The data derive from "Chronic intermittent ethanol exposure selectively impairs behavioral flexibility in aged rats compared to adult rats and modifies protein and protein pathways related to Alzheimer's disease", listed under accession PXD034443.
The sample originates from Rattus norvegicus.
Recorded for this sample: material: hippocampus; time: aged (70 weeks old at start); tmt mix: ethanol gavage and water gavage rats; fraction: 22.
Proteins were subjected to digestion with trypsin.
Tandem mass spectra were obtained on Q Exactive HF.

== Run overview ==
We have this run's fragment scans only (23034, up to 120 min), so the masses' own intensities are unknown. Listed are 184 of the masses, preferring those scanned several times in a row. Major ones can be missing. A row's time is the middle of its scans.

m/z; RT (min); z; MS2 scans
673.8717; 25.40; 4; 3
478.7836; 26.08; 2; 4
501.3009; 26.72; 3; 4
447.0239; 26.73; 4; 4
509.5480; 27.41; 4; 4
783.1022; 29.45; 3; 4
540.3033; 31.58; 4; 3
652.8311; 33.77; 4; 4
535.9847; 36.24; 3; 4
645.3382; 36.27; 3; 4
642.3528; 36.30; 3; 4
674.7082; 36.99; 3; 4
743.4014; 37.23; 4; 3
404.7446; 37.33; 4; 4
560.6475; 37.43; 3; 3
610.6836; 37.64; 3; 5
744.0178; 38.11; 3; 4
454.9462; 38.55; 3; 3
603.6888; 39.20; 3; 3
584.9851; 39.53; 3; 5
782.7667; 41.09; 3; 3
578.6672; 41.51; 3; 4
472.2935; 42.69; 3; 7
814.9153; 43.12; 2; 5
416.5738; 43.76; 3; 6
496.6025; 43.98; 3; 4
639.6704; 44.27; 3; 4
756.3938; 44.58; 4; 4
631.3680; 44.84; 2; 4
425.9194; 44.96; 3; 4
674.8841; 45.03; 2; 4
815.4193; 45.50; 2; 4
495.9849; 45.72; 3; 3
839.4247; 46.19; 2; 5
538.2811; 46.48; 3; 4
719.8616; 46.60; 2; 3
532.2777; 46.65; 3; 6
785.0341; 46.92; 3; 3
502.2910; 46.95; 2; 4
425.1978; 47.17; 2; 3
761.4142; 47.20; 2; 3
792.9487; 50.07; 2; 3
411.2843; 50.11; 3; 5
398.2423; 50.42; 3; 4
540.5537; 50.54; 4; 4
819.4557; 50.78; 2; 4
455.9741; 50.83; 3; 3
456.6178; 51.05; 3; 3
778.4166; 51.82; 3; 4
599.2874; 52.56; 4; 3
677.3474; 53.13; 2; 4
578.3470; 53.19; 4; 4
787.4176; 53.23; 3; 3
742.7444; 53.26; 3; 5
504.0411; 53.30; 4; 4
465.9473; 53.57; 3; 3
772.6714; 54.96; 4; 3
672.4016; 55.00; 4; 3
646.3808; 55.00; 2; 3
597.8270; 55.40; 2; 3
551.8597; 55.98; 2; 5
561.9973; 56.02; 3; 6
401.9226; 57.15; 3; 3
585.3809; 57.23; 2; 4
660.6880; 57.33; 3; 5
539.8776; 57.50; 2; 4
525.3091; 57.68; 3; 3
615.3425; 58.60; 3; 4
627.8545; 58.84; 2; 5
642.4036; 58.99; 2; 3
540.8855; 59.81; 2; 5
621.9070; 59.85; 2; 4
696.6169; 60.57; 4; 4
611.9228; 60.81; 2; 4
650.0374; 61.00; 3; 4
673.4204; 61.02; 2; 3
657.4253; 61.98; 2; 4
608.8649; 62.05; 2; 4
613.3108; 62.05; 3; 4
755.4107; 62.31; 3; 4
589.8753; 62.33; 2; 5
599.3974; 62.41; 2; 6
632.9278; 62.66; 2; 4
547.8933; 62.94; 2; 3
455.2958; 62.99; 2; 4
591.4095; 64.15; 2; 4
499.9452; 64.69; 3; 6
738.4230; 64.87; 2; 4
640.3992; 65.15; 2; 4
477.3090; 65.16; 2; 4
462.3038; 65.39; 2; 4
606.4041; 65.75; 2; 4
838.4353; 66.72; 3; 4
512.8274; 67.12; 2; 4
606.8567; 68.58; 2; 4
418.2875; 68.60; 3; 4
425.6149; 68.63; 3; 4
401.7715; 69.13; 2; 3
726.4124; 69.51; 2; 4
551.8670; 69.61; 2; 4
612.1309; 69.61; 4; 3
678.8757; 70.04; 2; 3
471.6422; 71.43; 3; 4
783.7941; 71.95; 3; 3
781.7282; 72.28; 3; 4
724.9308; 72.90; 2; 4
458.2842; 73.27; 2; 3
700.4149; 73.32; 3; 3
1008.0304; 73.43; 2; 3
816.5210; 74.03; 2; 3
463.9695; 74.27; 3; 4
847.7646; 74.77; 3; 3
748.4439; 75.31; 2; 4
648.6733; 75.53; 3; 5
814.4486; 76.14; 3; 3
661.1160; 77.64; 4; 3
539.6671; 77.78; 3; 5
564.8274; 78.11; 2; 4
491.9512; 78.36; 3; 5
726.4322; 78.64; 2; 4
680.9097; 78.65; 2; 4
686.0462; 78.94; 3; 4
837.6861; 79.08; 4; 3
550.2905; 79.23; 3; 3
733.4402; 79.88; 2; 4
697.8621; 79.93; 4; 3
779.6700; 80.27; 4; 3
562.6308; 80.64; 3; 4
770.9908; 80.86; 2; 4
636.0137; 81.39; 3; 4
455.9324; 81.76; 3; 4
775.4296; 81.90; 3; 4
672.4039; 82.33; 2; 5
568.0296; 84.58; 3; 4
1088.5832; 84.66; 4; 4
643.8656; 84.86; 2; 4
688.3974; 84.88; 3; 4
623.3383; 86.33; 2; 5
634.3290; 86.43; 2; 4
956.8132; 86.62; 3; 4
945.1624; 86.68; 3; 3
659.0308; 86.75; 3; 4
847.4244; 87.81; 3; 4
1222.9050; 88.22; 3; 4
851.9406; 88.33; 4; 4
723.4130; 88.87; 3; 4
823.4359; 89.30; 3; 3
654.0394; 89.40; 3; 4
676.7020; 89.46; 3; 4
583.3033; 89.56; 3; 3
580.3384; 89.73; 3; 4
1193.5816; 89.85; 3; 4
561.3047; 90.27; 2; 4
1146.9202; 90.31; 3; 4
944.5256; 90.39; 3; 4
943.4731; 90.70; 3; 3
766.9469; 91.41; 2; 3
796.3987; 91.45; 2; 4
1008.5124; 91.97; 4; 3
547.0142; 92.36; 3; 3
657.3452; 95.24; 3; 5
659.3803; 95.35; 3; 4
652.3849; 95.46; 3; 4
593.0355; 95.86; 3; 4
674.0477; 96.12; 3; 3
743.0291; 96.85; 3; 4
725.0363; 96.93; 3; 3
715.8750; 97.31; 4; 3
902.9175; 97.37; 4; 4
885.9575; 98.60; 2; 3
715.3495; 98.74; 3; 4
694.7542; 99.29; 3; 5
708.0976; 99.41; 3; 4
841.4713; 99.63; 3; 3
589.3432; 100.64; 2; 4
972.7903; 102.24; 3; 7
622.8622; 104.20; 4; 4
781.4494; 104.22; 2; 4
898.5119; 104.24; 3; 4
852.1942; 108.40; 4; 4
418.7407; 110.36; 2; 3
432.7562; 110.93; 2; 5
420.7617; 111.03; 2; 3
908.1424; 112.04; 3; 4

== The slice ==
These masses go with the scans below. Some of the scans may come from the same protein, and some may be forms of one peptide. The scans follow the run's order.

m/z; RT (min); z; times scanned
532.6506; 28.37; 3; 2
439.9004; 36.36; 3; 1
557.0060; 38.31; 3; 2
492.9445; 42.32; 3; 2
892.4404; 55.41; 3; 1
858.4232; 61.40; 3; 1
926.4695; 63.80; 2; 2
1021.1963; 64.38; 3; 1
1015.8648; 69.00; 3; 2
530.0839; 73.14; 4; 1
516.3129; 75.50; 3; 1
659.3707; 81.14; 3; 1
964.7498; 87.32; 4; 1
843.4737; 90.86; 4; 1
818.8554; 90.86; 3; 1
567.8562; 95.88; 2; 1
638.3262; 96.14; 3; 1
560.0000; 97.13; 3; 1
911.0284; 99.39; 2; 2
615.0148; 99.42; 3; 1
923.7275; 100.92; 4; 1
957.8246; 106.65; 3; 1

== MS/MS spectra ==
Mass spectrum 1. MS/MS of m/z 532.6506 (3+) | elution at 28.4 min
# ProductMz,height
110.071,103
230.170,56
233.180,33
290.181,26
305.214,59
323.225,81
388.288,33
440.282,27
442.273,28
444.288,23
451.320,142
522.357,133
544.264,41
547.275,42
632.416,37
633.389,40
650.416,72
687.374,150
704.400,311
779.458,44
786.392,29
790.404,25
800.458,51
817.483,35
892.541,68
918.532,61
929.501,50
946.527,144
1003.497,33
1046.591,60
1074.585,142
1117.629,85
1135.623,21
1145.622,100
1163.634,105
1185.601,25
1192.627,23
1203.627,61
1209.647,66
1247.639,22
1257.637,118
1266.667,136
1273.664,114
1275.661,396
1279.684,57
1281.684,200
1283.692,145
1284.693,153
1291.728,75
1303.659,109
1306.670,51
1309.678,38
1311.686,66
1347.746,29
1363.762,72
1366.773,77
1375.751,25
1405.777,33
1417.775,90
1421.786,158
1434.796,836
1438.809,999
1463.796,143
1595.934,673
Rank 1: (tmtpro)-RQDLEQAK(tmtpro) [confident, 99%]
Fragment ions:
ion	m/z
whole tag	305.214
y(1)+	451.320
y(2)+	522.357
y(3)-NH3+	633.389
y(3)+	650.416
b(3)-NH3+	687.374
b(3)+	704.400
y(4)+	779.458
b(4)-NH3+	800.458
b(4)+	817.483
y(5)+	892.541
a(5)+	918.532
b(5)-NH3+	929.501
b(5)+	946.527
a(6)+	1046.591
b(6)+	1074.585
a(7)+	1117.629
y(7)+	1135.623
b(7)+	1145.622
p+	1595.934

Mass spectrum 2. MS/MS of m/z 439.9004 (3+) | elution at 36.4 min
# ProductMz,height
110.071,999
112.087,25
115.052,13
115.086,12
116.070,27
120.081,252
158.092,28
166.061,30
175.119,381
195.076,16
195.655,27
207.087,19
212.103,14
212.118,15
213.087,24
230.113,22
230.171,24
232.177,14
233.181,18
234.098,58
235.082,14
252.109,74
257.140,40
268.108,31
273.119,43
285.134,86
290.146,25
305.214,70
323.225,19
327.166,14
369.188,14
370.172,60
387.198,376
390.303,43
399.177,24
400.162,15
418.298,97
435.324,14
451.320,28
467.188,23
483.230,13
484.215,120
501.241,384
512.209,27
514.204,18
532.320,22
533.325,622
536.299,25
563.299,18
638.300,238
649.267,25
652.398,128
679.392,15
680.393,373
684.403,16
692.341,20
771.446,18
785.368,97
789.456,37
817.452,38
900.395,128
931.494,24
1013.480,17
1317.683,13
Rank 1: (tmtpro)-IDFHNPDR [confident, 99%]
Fragment ions:
ion	m/z
Imm-H	110.071
Imm-R-NH3	112.087
Imm-F	120.081
y(1)-NH3+	158.092
y(1)+	175.119
internal NP	212.103
internal PD	213.087
internal HN	252.109
internal FH-CO	257.140
y(2)-NH3+	273.119
internal FH	285.134
y(2)+	290.146
whole tag	305.214
y(3)-H2O+	369.188
y(3)-NH3+	370.172
y(3)+	387.198
a(1)+	390.303
internal FHN	399.177
internal DFH	400.162
b(1)+	418.298
y(4)-H2O+	483.230
y(4)-NH3+	484.215
y(4)+	501.241
internal DFHN	514.204
b(2)+	533.325
y(5)+	638.300
a(3)+	652.398
b(3)+	680.393
y(6)+	785.368
a(4)+	789.456
b(4)+	817.452
y(7)+	900.395
b(5)+	931.494
p+	1317.683

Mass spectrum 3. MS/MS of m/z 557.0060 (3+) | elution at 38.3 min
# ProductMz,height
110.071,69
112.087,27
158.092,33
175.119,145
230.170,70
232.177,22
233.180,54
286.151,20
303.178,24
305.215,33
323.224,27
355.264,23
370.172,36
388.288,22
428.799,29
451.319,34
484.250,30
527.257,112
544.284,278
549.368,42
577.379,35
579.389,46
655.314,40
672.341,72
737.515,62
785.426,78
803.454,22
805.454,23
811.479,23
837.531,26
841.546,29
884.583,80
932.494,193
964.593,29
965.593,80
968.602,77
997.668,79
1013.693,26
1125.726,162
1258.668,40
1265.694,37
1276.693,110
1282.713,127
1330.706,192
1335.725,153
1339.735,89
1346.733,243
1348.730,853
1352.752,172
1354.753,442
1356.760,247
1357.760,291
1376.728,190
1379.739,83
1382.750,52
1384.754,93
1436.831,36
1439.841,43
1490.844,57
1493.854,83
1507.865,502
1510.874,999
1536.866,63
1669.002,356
Rank 1: (tmtpro)-K(tmtpro)FLQPGSQR [confident, 99%]
Fragment ions:
ion	m/z
Imm-R-NH3	112.087
y(1)-NH3+	158.092
y(1)+	175.119
y(2)-NH3+	286.151
y(2)+	303.178
whole tag	305.215
y(5)-NH3+	527.257
y(5)+	544.284
y(6)-NH3+	655.314
y(6)+	672.341
b(1)+	737.515
y(7)+	785.426
b(2)+	884.583
y(8)+	932.494
b(3)+	997.668
b(4)+	1125.726
p+	1669.002

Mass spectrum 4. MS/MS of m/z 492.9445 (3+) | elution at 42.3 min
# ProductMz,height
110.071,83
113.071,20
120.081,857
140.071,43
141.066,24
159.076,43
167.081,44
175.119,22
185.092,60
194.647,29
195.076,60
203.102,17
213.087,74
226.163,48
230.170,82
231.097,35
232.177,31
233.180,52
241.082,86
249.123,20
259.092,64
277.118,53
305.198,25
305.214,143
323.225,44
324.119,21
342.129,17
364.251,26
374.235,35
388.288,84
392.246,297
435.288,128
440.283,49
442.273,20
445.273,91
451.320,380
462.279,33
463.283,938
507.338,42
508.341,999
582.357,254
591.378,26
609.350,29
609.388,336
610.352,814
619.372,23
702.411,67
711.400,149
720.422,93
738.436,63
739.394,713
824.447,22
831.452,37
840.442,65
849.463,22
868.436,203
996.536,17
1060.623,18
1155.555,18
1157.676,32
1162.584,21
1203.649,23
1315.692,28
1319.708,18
Rank 1: (tmtpro)-SAFEETGK(tmtpro) [confident, 99%]
Fragment ions:
ion	m/z
Imm-F	120.081
internal TG-H2O	141.066
internal TG	159.076
internal ET-CO	203.102
internal ET-H2O	213.087
y(1)++	226.163
internal ET	231.097
internal EE-H2O	241.082
internal FE-CO	249.123
internal EE	259.092
internal FE	277.118
y(3)++	305.198
whole tag	305.214
a(1)+	364.251
b(1)+	392.246
a(2)+	435.288
b(2)-H2O+	445.273
y(1)+	451.320
b(2)+	463.283
y(2)+	508.341
a(3)+	582.357
y(3)-H2O+	591.378
y(3)+	609.388
b(3)+	610.352
a(4)+	711.400
y(4)-H2O+	720.422
y(4)+	738.436
b(4)+	739.394
a(5)+	840.442
y(5)-H2O+	849.463
b(5)+	868.436
y(6)-H2O+	996.536

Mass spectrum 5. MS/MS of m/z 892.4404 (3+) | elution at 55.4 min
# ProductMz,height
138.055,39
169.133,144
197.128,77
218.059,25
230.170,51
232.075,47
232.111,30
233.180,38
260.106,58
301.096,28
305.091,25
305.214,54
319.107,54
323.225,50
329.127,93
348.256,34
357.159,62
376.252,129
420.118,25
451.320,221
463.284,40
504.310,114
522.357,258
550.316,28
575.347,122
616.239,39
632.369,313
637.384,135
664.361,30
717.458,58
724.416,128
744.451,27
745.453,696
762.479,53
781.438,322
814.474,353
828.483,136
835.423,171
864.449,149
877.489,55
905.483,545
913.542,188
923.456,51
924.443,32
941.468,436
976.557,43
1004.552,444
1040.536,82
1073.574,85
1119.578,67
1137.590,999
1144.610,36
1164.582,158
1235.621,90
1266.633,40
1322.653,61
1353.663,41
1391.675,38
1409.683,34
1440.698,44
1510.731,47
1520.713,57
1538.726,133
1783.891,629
Rank 1: (tmtpro)-AQAGLC(cam)VC(cam)ASSEPVC(cam)GSDAK(tmtpro) [confident, 99%]
Fragment ions:
ion	m/z
internal PV-CO	169.133
internal PV	197.128
internal C(cam)G	218.059
internal C(cam)A	232.075
internal C(cam)V-CO	232.111
internal C(cam)V	260.106
internal C(cam)AS-H2O	301.096
internal C(cam)GS	305.091
whole tag	305.214
internal C(cam)AS	319.107
a(1)+	348.256
internal PVC(cam)	357.159
b(1)+	376.252
internal C(cam)GSD	420.118
y(1)+	451.320
b(2)+	504.310
y(2)+	522.357
b(3)+	575.347
internal PVC(cam)GSD	616.239
b(4)+	632.369
y(3)+	637.384
a(5)+	717.458
y(4)+	724.416
b(5)+	745.453
y(5)+	781.438
a(6)+	877.489
b(6)+	905.483
y(6)-H2O+	923.456
y(6)-NH3+	924.443
y(6)+	941.468
a(7)+	976.557
b(7)+	1004.552
y(7)+	1040.536
y(8)-H2O+	1119.578
y(8)+	1137.590
b(8)+	1164.582
b(9)+	1235.621
y(9)+	1266.633
b(10)+	1322.653
y(10)+	1353.663
b(11)-H2O+	1391.675
b(11)+	1409.683
y(11)+	1440.698
a(12)+	1510.731
b(12)-H2O+	1520.713
b(12)+	1538.726

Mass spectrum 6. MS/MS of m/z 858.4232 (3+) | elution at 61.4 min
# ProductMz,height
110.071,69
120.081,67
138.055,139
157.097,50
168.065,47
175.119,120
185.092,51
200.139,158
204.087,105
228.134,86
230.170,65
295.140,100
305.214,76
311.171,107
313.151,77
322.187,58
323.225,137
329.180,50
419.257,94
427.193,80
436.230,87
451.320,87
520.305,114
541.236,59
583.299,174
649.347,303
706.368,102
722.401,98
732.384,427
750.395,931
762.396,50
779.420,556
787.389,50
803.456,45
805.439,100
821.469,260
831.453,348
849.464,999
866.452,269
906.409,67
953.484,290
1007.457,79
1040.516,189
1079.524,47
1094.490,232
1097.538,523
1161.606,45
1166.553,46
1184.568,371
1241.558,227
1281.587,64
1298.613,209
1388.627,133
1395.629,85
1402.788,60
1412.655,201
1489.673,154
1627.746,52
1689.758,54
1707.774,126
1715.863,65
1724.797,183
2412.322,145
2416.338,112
Rank 1: (tmtpro)-NTETVPSQNNSGSSSPVFNFR [confident, 99%]
Fragment ions:
ion	m/z
Imm-F	120.081
internal PS-CO	157.097
y(1)+	175.119
internal PS	185.092
internal PSQ-H2O	295.140
whole tag	305.214
internal PSQ	313.151
y(2)+	322.187
b(1)+	419.257
internal PSQN	427.193
y(3)+	436.230
b(2)+	520.305
internal PSQNN	541.236
y(4)+	583.299
b(3)+	649.347
a(4)+	722.401
b(4)-H2O+	732.384
b(4)+	750.395
y(6)-NH3+	762.396
y(6)+	779.420
a(5)+	821.469
b(5)-H2O+	831.453
b(5)+	849.464
y(7)+	866.452
y(8)+	953.484
y(9)+	1040.516
y(10)-H2O+	1079.524
y(10)+	1097.538
b(8)+	1161.606
y(11)-H2O+	1166.553
y(11)+	1184.568
y(12)-NH3+	1281.587
y(12)+	1298.613
y(13)-NH3+	1395.629
y(13)+	1412.655
y(15)+	1627.746
y(16)-NH3+	1707.774
y(16)+	1724.797

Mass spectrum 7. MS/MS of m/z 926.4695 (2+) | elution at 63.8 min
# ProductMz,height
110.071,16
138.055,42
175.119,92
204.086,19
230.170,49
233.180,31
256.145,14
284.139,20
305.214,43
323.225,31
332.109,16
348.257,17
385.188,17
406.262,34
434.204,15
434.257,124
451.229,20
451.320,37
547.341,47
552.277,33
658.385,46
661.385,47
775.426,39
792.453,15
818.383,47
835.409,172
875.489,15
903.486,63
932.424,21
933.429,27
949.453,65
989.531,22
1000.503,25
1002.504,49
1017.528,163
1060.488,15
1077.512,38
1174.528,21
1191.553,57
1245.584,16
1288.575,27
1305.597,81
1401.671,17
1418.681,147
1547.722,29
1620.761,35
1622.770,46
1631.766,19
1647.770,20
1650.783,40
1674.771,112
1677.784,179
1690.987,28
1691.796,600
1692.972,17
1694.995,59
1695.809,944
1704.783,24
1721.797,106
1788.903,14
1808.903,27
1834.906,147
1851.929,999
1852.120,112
Rank 1: (tmtpro)-ELNNQNPWTFER [confident, 99%]
Fragment ions:
ion	m/z
y(1)+	175.119
whole tag	305.214
internal PWT	385.188
a(1)+	406.262
y(3)-NH3+	434.204
b(1)+	434.257
y(3)+	451.229
b(2)+	547.341
y(4)+	552.277
b(3)+	661.385
b(4)+	775.426
y(6)-NH3+	818.383
y(6)+	835.409
a(5)+	875.489
b(5)+	903.486
y(7)-NH3+	932.424
y(7)+	949.453
a(6)+	989.531
b(6)-NH3+	1000.503
b(6)+	1017.528
y(8)-NH3+	1060.488
y(8)+	1077.512
y(9)-NH3+	1174.528
y(9)+	1191.553
y(10)-NH3+	1288.575
y(10)+	1305.597
y(11)+	1418.681
p+	1851.929

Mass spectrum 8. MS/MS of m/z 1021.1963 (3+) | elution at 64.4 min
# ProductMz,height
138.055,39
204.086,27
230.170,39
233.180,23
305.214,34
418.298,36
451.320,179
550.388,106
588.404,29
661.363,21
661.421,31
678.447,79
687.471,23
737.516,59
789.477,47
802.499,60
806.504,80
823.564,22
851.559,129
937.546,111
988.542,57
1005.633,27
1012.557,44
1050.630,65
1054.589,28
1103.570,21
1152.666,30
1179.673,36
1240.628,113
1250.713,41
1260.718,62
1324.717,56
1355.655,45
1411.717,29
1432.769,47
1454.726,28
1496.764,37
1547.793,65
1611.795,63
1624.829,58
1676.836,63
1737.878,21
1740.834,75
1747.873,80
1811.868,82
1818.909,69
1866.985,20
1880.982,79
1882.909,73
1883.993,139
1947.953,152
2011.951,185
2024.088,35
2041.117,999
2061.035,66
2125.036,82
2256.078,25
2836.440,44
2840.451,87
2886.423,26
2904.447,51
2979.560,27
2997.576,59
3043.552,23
Rank 1: (tmtpro)-K(tmtpro)NPGM(ox)GN(deam)GDDEAAELMQQVK(tmtpro) [fairly confident, 85%]; else (tmtpro)-K(tmtpro)NP(ox)GMGN(deam)GDDEAAELMQQVK(tmtpro) [doubtful, 10%]
Fragment ions for the leading candidate:
ion	m/z
whole tag	305.214
y(1)+	451.320
y(2)+	550.388
y(3)-NH3+	661.421
y(3)+	678.447
b(1)+	737.516
y(4)-NH3+	789.477
y(4)+	806.504
a(2)+	823.564
b(2)+	851.559
y(5)+	937.546
b(4)+	1005.633
y(6)+	1050.630
b(5)+	1152.666
y(7)+	1179.673
y(8)+	1250.713
b(7)-CH4SO+	1260.718
b(7)+	1324.717
y(10)-H2O+	1432.769
b(9)+	1496.764
y(11)-H2O+	1547.793
b(10)+	1611.795
b(11)-CH4SO+	1676.836
y(13)+	1737.878
b(11)+	1740.834
b(12)-CH4SO+	1747.873
b(12)+	1811.868
b(13)-CH4SO+	1818.909
b(13)+	1882.909
b(14)-CH4SO+	1947.953
b(14)+	2011.951
b(15)-CH4SO+	2061.035
b(15)+	2125.036
b(16)+	2256.078

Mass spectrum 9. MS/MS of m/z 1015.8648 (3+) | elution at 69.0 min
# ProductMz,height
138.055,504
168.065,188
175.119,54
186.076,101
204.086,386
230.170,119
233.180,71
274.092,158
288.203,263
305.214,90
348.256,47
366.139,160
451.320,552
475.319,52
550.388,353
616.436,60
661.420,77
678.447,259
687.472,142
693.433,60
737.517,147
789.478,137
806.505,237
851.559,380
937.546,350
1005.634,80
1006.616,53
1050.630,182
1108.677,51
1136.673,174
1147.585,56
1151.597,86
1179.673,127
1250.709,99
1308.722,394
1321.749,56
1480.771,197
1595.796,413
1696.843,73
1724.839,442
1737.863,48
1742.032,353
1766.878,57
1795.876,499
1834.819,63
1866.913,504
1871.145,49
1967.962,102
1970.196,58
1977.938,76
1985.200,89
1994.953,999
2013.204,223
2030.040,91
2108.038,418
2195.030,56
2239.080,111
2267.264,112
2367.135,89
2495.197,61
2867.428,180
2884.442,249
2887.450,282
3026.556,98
Relative to scan 8, this peptide measures about 15.99 Da lighter. Shared peaks include scan 8's y(2)+, y(3)+, y(4)+, y(5)+, y(6)+, y(7)+, y(8)+ and y(13)+. Moved by the same mass: scan 8's b(5)+ to 1136.673, b(7)+ to 1308.722, b(9)+ to 1480.771, b(10)+ to 1595.796, b(11)+ to 1724.839.
Rank 1: (tmtpro)-K(tmtpro)NPGMGN(deam)GDDEAAELMQQVK(tmtpro) [confident, 98%]
Fragment ions:
ion	m/z
whole tag	305.214
y(1)+	451.320
y(2)+	550.388
y(3)-NH3+	661.420
y(3)+	678.447
b(1)+	737.517
y(4)-NH3+	789.478
y(4)+	806.505
b(2)+	851.559
y(5)+	937.546
b(4)+	1005.634
y(6)+	1050.630
a(5)+	1108.677
b(5)+	1136.673
y(7)+	1179.673
y(8)+	1250.709
b(7)+	1308.722
y(9)+	1321.749
b(9)+	1480.771
b(10)+	1595.796
a(11)+	1696.843
b(11)+	1724.839
y(13)+	1737.863
b(12)+	1795.876
b(13)+	1866.913
b(14)-H2O+	1977.938
y(18)+	2195.030

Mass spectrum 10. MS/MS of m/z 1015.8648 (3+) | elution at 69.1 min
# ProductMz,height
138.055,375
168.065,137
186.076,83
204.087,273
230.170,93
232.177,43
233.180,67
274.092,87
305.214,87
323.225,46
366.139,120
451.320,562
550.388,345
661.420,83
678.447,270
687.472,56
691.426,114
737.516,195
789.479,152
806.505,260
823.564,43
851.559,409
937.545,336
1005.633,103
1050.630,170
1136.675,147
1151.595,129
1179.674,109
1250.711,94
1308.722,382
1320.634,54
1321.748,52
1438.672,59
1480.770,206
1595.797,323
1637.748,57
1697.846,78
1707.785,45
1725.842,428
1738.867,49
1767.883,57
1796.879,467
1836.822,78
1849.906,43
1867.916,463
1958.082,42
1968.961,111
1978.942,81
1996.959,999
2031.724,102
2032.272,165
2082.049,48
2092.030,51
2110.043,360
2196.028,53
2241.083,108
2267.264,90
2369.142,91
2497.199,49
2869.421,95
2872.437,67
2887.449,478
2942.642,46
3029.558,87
Same precursor as scan 9 and at about the same time. Shared peaks include that scan's y(2)+, y(3)+, y(4)+, y(5)+, y(6)+, y(7)+, y(8)+ and y(9)+.
Rank 1: (tmtpro)-K(tmtpro)NPGMGN(deam)GDDEAAELMQQVK(tmtpro) [confident, 98%]
Fragment ions:
ion	m/z
whole tag	305.214
y(1)+	451.320
y(2)+	550.388
y(3)-NH3+	661.420
y(3)+	678.447
b(1)+	737.516
y(4)-NH3+	789.479
y(4)+	806.505
a(2)+	823.564
b(2)+	851.559
y(5)+	937.545
b(4)+	1005.633
y(6)+	1050.630
b(5)+	1136.675
y(7)+	1179.674
y(8)+	1250.711
b(7)+	1308.722
y(9)+	1321.748
b(9)+	1480.770
b(10)+	1595.797
b(14)-NH3+	1978.942
b(15)-NH3+	2092.030

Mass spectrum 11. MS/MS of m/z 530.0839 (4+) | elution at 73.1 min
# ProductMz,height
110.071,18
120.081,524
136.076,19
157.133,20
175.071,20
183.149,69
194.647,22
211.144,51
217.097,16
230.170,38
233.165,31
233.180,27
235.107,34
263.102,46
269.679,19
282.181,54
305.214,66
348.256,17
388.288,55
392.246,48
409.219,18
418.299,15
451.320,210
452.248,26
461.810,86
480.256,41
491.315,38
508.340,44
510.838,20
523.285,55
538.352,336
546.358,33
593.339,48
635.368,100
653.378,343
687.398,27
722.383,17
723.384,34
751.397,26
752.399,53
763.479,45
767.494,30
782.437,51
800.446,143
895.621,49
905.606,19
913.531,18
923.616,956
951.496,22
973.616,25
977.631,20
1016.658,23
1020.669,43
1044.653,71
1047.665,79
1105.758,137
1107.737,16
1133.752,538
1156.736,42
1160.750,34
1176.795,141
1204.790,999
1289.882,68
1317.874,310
Rank 1: (tmtpro)-SVK(tmtpro)PLALFDSK(tmtpro) [confident, 99%]
Fragment ions:
ion	m/z
Imm-F	120.081
internal PL-CO	183.149
internal PL	211.144
internal FD-CO	235.107
internal FD	263.102
y(2)++	269.679
internal PLA	282.181
whole tag	305.214
b(1)+	392.246
y(1)+	451.320
b(2)+	491.315
b(4)++	510.838
y(2)+	538.352
y(3)-H2O+	635.368
y(3)+	653.378
y(4)-H2O+	782.437
y(4)+	800.446
a(3)+	895.621
b(3)-H2O+	905.606
y(5)+	913.531
b(3)+	923.616
b(4)+	1020.669
a(5)+	1105.758
b(5)+	1133.752
a(6)+	1176.795
b(6)+	1204.790
a(7)+	1289.882
b(7)+	1317.874

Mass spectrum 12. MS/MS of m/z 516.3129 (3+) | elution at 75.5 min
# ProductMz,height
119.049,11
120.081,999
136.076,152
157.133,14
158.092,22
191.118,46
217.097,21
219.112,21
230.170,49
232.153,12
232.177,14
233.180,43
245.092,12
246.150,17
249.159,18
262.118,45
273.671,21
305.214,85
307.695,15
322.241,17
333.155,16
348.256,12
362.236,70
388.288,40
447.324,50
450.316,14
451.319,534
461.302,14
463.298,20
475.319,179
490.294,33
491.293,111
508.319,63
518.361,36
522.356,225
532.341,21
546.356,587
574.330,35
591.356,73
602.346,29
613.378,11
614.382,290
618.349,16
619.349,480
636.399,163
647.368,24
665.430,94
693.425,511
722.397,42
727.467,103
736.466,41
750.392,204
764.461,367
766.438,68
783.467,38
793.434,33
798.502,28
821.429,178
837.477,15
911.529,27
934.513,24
Rank 1: (tmtpro)-GIAFAFNAK(tmtpro) [confident, 99%]
Fragment ions:
ion	m/z
Imm-F	120.081
internal AF-CO	191.118
internal AF	219.112
internal FN	262.118
whole tag	305.214
internal AFN	333.155
b(1)+	362.236
a(2)+	447.324
y(1)+	451.319
b(2)+	475.319
a(3)+	518.361
y(2)+	522.356
b(3)+	546.356
y(3)+	636.399
a(4)+	665.430
b(4)+	693.425
a(5)+	736.466
b(5)+	764.461
y(4)-NH3+	766.438
y(4)+	783.467
y(5)-NH3+	837.477
b(6)+	911.529

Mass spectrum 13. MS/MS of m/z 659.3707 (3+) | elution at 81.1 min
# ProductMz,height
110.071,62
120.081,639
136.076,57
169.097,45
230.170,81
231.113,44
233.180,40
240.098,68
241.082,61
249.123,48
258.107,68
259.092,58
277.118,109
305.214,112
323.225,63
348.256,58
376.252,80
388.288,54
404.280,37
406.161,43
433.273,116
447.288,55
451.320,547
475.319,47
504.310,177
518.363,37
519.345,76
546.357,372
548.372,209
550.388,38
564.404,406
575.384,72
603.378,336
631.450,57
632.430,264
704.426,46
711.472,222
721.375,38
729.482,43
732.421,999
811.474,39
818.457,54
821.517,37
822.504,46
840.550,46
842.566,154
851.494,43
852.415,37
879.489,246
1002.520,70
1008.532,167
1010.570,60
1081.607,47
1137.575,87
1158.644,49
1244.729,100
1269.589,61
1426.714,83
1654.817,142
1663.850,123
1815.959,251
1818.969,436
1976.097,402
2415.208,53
Rank 1: (tmtpro)-AAGVEFEEQFLK(tmtpro) [confident, 99%]
Fragment ions:
ion	m/z
Imm-F	120.081
internal EQ-H2O	240.098
internal EE-H2O	241.082
internal EF-CO	249.123
internal EQ	258.107
internal EE	259.092
internal EF	277.118
whole tag	305.214
a(1)+	348.256
b(1)+	376.252
internal EFE	406.161
b(2)+	447.288
y(1)+	451.320
b(3)+	504.310
y(2)+	564.404
a(4)+	575.384
b(4)+	603.378
a(5)+	704.426
y(3)+	711.472
b(5)+	732.421
y(4)-H2O+	821.517
y(4)-NH3+	822.504
a(6)+	851.494
b(6)+	879.489
b(7)+	1008.532
b(8)+	1137.575
p+	1976.097

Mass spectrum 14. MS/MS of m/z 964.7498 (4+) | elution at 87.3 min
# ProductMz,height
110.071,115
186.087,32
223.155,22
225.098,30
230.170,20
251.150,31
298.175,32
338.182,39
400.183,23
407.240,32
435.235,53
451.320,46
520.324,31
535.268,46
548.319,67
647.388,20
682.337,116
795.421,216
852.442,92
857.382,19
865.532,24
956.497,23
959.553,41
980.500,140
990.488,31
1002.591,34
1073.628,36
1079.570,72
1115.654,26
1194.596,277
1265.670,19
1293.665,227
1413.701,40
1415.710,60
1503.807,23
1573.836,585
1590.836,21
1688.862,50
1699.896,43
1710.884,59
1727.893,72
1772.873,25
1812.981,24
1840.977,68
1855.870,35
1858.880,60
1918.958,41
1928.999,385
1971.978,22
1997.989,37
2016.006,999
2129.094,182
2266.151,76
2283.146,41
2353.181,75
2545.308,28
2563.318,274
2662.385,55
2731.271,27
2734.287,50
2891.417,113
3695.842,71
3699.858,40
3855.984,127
Rank 1: (tmtpro)-DDFLGQVDVPLSHLPTEDPTMERPYTFK(tmtpro) [confident, 99%]
Fragment ions:
ion	m/z
Imm-H	110.071
internal GQ	186.087
internal HL-CO	223.155
internal SH	225.098
internal HL	251.150
internal PLS	298.175
internal LSH	338.182
internal GQVD	400.183
internal PLSH	435.235
y(1)+	451.320
b(2)+	535.268
internal PLSHL	548.319
b(3)+	682.337
b(4)+	795.421
b(5)+	852.442
y(5)+	959.553
b(6)+	980.500
b(7)+	1079.570
y(6)+	1115.654
b(8)+	1194.596
a(9)+	1265.670
b(9)+	1293.665
b(11)+	1503.807
y(10)+	1573.836
b(12)+	1590.836
y(11)+	1688.862
a(13)+	1699.896
b(13)+	1727.893
a(14)+	1812.981
b(14)+	1840.977
y(13)+	1918.958
y(14)-H2O+	1997.989
y(14)+	2016.006
y(15)+	2129.094
y(16)+	2266.151
b(18)+	2283.146
y(17)+	2353.181
y(19)-H2O+	2545.308
y(19)+	2563.318
y(20)+	2662.385
p+	3855.984

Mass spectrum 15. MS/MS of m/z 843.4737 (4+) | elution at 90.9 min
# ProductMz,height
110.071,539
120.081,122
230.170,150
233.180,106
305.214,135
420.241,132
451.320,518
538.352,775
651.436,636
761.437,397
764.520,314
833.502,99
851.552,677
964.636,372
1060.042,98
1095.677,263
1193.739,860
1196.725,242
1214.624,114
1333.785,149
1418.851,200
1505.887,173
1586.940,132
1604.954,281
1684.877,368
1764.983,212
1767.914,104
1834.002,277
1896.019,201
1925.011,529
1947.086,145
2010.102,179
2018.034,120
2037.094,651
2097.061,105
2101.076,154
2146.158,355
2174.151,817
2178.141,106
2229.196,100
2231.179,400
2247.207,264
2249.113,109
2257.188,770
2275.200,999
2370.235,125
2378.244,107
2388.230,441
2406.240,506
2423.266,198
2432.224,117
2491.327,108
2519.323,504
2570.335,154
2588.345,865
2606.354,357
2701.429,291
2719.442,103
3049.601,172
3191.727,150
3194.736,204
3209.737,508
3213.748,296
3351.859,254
Rank 1: (tmtpro)-DILDK(tmtpro)PQSVC(cam)C(cam)LHTMLSLLSK(tmtpro) [confident, 99%]
Fragment ions:
ion	m/z
Imm-H	110.071
whole tag	305.214
b(1)+	420.241
y(1)+	451.320
y(2)+	538.352
y(3)+	651.436
b(4)+	761.437
y(4)+	764.520
y(5)+	851.552
y(6)+	964.636
y(7)+	1095.677
b(5)+	1193.739
y(8)+	1196.725
y(9)+	1333.785
b(7)+	1418.851
b(8)+	1505.887
b(9)-H2O+	1586.940
b(9)+	1604.954
b(10)+	1764.983
b(11)+	1925.011
y(16)+	2178.141

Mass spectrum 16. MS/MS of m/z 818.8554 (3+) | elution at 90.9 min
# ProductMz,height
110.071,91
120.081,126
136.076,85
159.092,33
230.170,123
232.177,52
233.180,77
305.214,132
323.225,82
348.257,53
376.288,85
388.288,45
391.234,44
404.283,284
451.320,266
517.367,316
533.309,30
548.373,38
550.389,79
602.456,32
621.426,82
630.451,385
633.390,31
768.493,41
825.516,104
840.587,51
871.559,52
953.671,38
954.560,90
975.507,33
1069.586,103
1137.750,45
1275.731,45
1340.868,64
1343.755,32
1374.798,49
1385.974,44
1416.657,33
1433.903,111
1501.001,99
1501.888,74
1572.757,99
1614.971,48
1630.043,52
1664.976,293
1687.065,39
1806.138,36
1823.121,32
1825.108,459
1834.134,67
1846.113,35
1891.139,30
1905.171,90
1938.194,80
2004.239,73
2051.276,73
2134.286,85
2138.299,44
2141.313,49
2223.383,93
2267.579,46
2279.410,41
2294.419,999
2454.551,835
Rank 1: (tmtpro)-VIIPLLK(tmtpro)DEGFAVK(tmtpro) [confident, 99%]
Fragment ions:
ion	m/z
Imm-F	120.081
whole tag	305.214
a(1)+	376.288
b(1)+	404.283
y(1)+	451.320
b(2)+	517.367
y(2)+	550.389
a(3)+	602.456
y(3)+	621.426
b(3)+	630.451
y(4)+	768.493
y(5)+	825.516
b(5)+	840.587
internal PLLK(tmtpro)D	871.559
b(6)+	953.671
y(6)+	954.560
y(7)+	1069.586
b(7)+	1385.974
b(8)+	1501.001
y(8)+	1501.888
y(9)+	1614.971
b(9)+	1630.043
b(10)+	1687.065
a(11)+	1806.138
y(11)+	1825.108
b(11)+	1834.134
b(12)+	1905.171
y(12)+	1938.194
b(13)+	2004.239
y(13)+	2051.276
p+	2454.551

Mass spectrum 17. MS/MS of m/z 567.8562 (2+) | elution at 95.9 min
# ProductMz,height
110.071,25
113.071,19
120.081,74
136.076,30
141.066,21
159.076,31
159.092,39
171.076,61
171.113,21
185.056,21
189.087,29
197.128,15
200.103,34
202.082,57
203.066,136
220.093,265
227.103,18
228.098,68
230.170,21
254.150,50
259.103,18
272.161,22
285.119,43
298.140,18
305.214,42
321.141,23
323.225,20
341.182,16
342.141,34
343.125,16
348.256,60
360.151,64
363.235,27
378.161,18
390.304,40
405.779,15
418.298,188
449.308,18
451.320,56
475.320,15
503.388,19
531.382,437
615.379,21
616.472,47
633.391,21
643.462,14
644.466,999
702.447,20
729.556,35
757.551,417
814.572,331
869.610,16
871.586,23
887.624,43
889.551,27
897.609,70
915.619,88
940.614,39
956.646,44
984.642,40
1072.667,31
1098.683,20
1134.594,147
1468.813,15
Rank 1: (tmtpro)-LLLLGTSN [tentative, 50%]; else (tmtpro)-LLILGTSN [tentative, 50%]
Fragment ions for the leading candidate:
ion	m/z
internal GT-H2O	141.066
internal GT	159.076
internal TS-H2O	171.076
internal LG	171.113
internal TS	189.087
y(2)-H2O+	202.082
y(2)-NH3+	203.066
y(2)+	220.093
internal LGT-H2O	254.150
internal LGT	272.161
whole tag	305.214
y(3)+	321.141
y(4)-H2O+	360.151
y(4)+	378.161
a(1)+	390.304
b(1)+	418.298
a(2)+	503.388
b(2)+	531.382
a(3)+	616.472
b(3)+	644.466
a(4)+	729.556
b(4)+	757.551
b(5)+	814.572
a(6)+	887.624
b(6)-H2O+	897.609
b(6)+	915.619
b(7)-H2O+	984.642

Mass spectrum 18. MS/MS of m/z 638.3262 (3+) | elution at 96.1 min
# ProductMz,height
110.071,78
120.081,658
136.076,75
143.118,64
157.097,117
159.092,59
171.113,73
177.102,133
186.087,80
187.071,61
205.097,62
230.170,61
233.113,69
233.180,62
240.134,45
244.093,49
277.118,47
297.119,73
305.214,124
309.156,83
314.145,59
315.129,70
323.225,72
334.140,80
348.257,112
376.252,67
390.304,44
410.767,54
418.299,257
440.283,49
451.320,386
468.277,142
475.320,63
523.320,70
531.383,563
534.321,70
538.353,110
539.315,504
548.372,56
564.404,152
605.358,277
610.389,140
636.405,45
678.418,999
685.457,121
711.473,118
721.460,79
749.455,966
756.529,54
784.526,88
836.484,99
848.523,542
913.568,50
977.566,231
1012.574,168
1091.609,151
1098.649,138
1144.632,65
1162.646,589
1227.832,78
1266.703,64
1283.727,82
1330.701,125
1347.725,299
Rank 1: (tmtpro)-LLM(ox)AVENAQGFEGVD [confident, 99%]
Fragment ions:
ion	m/z
Imm-F	120.081
internal AV-CO	143.118
internal GV	157.097
internal AV	171.113
internal GF-CO	177.102
internal NA	186.087
internal EG	187.071
internal GF	205.097
y(2)+	233.113
internal EN	244.093
internal FE	277.118
internal ENA-H2O	297.119
whole tag	305.214
internal NAQ	314.145
internal ENA	315.129
internal GFE	334.140
a(1)+	390.304
b(1)+	418.299
b(2)+	531.383
b(3)+	678.418
b(4)-CH4SO+	685.457
a(4)+	721.460
b(4)+	749.455
b(5)-CH4SO+	784.526
b(5)+	848.523
b(6)-CH4SO+	913.568
b(6)+	977.566
b(7)+	1091.609
b(8)-CH4SO+	1098.649
b(8)-H2O+	1144.632
b(8)+	1162.646
b(10)-CH4SO+	1283.727
b(10)-NH3+	1330.701
b(10)+	1347.725

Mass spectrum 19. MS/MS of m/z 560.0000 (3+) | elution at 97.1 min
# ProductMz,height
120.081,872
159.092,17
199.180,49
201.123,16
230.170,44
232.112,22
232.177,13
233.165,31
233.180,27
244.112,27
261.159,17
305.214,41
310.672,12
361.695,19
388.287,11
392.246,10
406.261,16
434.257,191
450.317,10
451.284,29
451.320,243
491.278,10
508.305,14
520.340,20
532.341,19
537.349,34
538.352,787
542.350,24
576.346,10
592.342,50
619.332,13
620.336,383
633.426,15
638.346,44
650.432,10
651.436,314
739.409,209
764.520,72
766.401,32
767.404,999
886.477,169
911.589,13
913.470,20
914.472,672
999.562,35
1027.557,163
Rank 1: (tmtpro)-EWFFLLSK(tmtpro) [tentative, 55%]; else (tmtpro)-EWFFLISK(tmtpro) [tentative, 40%]
Fragment ions for the leading candidate:
ion	m/z
Imm-F	120.081
Imm-W	159.092
internal LS	201.123
internal FL-CO	233.165
internal FL	261.159
whole tag	305.214
a(1)+	406.261
b(1)+	434.257
y(1)+	451.320
y(2)-H2O+	520.340
y(2)+	538.352
a(2)+	592.342
b(2)+	620.336
y(3)-H2O+	633.426
y(3)+	651.436
a(3)+	739.409
y(4)+	764.520
b(3)+	767.404
a(4)+	886.477
y(5)+	911.589
b(4)+	914.472
a(5)+	999.562
b(5)+	1027.557

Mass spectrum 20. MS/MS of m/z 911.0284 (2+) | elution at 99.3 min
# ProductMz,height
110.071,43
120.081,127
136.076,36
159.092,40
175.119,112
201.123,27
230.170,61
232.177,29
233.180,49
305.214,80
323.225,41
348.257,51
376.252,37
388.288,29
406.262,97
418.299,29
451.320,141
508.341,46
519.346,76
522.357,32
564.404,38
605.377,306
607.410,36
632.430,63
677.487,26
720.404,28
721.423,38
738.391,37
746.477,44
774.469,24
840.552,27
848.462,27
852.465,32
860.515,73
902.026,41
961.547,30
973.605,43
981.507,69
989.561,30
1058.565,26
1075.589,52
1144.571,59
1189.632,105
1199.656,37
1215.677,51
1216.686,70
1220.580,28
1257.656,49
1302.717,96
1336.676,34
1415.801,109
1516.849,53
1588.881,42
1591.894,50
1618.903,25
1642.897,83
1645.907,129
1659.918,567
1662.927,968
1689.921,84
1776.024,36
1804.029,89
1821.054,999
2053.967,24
Rank 1: (tmtpro)-AMTLMEYLIK(tmtpro) [fairly confident, 90%]
Fragment ions:
ion	m/z
Imm-Y	136.076
whole tag	305.214
a(1)+	348.257
b(1)+	376.252
y(1)+	451.320
y(2)+	564.404
y(3)+	677.487
b(4)+	721.423
y(4)+	840.552
b(5)+	852.465
p-H2O++	902.026
b(6)+	981.507
b(7)+	1144.571
b(8)+	1257.656
p+	1821.054

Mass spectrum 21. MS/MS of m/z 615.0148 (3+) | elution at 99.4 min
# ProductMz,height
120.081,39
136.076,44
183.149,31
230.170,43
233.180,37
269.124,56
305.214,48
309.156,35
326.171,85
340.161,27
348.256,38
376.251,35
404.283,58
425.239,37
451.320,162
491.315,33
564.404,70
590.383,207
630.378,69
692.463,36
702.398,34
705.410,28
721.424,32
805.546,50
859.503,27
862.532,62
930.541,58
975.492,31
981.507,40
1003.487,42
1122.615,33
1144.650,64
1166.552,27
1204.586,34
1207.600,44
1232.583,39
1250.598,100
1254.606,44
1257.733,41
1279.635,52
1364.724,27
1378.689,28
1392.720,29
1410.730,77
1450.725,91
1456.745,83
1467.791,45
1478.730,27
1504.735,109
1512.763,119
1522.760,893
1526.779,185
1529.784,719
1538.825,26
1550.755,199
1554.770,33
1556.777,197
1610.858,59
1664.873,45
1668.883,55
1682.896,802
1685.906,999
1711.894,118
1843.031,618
Rank 1: (tmtpro)-AMTLMEYLIK(tmtpro), carrying a sodium ion in place of a proton (+21.982 Da) at an undetermined site [tentative, 40%]
Fragment ions:
ion	m/z
Imm-Y	136.076
whole tag	305.214
a(1)+	348.256
b(1)+	376.251
y(1)+	451.320
y(2)+	564.404
b(4)+	721.424
a(6)+	975.492
b(6)+	1003.487
y(6)+	1122.615
b(7)+	1166.552
b(8)+	1279.635
a(9)+	1364.724
b(9)+	1392.720
y(9)+	1467.791
p+	1843.031

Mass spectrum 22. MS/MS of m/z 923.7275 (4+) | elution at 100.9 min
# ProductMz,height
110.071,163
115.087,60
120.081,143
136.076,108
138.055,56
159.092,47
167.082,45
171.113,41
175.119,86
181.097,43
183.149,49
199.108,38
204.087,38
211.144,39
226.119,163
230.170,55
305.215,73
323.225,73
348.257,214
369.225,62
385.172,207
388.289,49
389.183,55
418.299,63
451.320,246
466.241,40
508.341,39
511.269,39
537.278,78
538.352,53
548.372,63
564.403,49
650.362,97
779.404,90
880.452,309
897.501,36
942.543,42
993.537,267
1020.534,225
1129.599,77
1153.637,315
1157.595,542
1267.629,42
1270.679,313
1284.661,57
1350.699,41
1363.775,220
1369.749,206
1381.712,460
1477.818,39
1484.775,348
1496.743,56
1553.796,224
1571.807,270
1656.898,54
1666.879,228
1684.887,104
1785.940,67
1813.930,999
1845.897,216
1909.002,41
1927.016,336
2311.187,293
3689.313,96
Rank 1: (tmtpro)-LMQDDLHIVDSLELPTADPQYLTELAQYR [confident, 99%]
Fragment ions:
ion	m/z
Imm-H	110.071
Imm-Y	136.076
internal PT-CO	171.113
y(1)+	175.119
internal PT-H2O	181.097
internal LP-CO	183.149
internal PT	199.108
internal LP	211.144
internal PQ	226.119
whole tag	305.215
internal PTAD	385.172
internal PQY	389.183
b(1)+	418.299
y(3)+	466.241
y(4)+	537.278
y(5)+	650.362
y(6)+	779.404
y(7)+	880.452
y(8)+	993.537
b(6)+	1020.534
a(7)+	1129.599
b(7)+	1157.595
y(10)-NH3+	1267.629
b(8)+	1270.679
y(10)+	1284.661
b(9)+	1369.749
y(11)+	1381.712
b(10)+	1484.775
y(12)+	1496.743
b(11)-H2O+	1553.796
b(11)+	1571.807
a(12)+	1656.898
b(12)-H2O+	1666.879
b(12)+	1684.887
a(13)+	1785.940
b(13)+	1813.930
b(14)-H2O+	1909.002
b(14)+	1927.016
b(18)+	2311.187

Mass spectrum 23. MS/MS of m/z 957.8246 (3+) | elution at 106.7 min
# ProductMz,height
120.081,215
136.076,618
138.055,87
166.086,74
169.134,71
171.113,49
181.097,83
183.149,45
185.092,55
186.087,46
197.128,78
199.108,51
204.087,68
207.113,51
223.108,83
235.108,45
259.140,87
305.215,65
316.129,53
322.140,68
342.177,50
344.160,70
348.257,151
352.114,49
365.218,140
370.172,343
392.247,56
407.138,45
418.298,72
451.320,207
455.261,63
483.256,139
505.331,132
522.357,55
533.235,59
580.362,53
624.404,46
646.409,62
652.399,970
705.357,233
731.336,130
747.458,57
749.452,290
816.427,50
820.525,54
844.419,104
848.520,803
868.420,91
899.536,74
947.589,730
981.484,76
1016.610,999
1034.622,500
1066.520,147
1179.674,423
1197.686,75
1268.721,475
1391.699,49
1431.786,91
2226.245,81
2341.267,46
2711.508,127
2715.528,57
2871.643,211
Rank 1: (tmtpro)-SLFPVVSYAYC(cam)TIPTYPSGQIGF [confident, 99%]
Fragment ions:
ion	m/z
Imm-F	120.081
Imm-Y	136.076
y(1)+	166.086
internal PV-CO	169.134
internal IG	171.113
internal PT-H2O	181.097
internal PS	185.092
internal GQ	186.087
internal PV	197.128
internal PT	199.108
internal YA-CO	207.113
y(2)+	223.108
internal YA	235.108
whole tag	305.215
internal SYA	322.140
internal PSGQ	370.172
b(1)+	392.247
internal PSGQI	483.256
b(2)+	505.331
a(3)+	624.404
b(3)+	652.399
y(7)+	705.357
b(4)+	749.452
a(5)+	820.525
b(5)+	848.520
y(8)+	868.420
b(6)+	947.589
b(7)-H2O+	1016.610
b(7)+	1034.622
y(10)+	1066.520
b(8)-H2O+	1179.674
b(8)+	1197.686
b(9)+	1268.721
b(10)+	1431.786

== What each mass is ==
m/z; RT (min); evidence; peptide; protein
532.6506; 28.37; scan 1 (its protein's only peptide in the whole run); (tmtpro)-RQDLEQAK(tmtpro); Cc2d1b (rests on one peptide)
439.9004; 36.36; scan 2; (tmtpro)-IDFHNPDR; Gnaz
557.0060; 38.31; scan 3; (tmtpro)-K(tmtpro)FLQPGSQR; Gsta3 (or a close relative)
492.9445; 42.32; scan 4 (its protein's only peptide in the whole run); (tmtpro)-SAFEETGK(tmtpro); Cnpy3 (rests on one peptide)
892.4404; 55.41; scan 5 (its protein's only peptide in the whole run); (tmtpro)-AQAGLC(cam)VC(cam)ASSEPVC(cam)GSDAK(tmtpro); Htra1 (rests on one peptide)
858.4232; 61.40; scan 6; (tmtpro)-NTETVPSQNNSGSSSPVFNFR; Camsap3
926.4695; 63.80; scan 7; (tmtpro)-ELNNQNPWTFER; Mrpl16
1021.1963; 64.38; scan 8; (tmtpro)-K(tmtpro)NPGM(ox)GN(deam)GDDEAAELMQQVK(tmtpro) (site uncertain); Mapre1
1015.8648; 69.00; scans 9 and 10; (tmtpro)-K(tmtpro)NPGMGN(deam)GDDEAAELMQQVK(tmtpro); Mapre1
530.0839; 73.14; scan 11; (tmtpro)-SVK(tmtpro)PLALFDSK(tmtpro); Rab3gap2
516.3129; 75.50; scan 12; (tmtpro)-GIAFAFNAK(tmtpro); Xpo7
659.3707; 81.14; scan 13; (tmtpro)-AAGVEFEEQFLK(tmtpro); Gsta3
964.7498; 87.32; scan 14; (tmtpro)-DDFLGQVDVPLSHLPTEDPTMERPYTFK(tmtpro); Nedd4l
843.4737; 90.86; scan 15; (tmtpro)-DILDK(tmtpro)PQSVC(cam)C(cam)LHTMLSLLSK(tmtpro); Rab3gap2
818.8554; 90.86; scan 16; (tmtpro)-VIIPLLK(tmtpro)DEGFAVK(tmtpro); Gfod1
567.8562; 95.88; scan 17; (tmtpro)-LLLLGTSN (I or L uncertain); Gnaz
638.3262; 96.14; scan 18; (tmtpro)-LLM(ox)AVENAQGFEGVD; Nedd4l
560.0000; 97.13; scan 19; (tmtpro)-EWFFLLSK(tmtpro) (I or L uncertain); Nedd4l
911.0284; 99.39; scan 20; (tmtpro)-AMTLMEYLIK(tmtpro); Epn1
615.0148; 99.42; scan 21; (tmtpro)-AMTLMEYLIK(tmtpro) with a sodium ion in place of a proton (+21.982 Da); the site is not settled (only a guess); Epn1, if the peptide is right
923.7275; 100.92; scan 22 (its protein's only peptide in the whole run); (tmtpro)-LMQDDLHIVDSLELPTADPQYLTELAQYR; Mrpl4 (rests on one peptide)
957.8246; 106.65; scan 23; (tmtpro)-SLFPVVSYAYC(cam)TIPTYPSGQIGF; Srm

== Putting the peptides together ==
- Scans 2 and 17: 2 peptides of Guanine nucleotide-binding protein G(z) subunit alpha (Gnaz, P19627). These scans cover residues 36-43 and 93-100 of its 355 residues.
- Scans 3 and 13: 2 peptides of Glutathione S-transferase alpha-3 (Gsta3, P04904). These scans cover residues 25-36 and 196-204 of its 221 residues. 1 of the peptides could also come from a close relative.
- Scans 11 and 15: 2 peptides of Rab3 GTPase-activating protein non-catalytic subunit (Rab3gap2, Q5U1Z0). These scans cover residues 781-801 and 1173-1183 of its 1386 residues.
- Scans 14, 18 and 19: 3 peptides of HECT-type E3 ubiquitin transferase (Nedd4l, A0A0G2JUY1). These scans cover residues 367-394, 912-919 and 1207-1221 of its 1221 residues.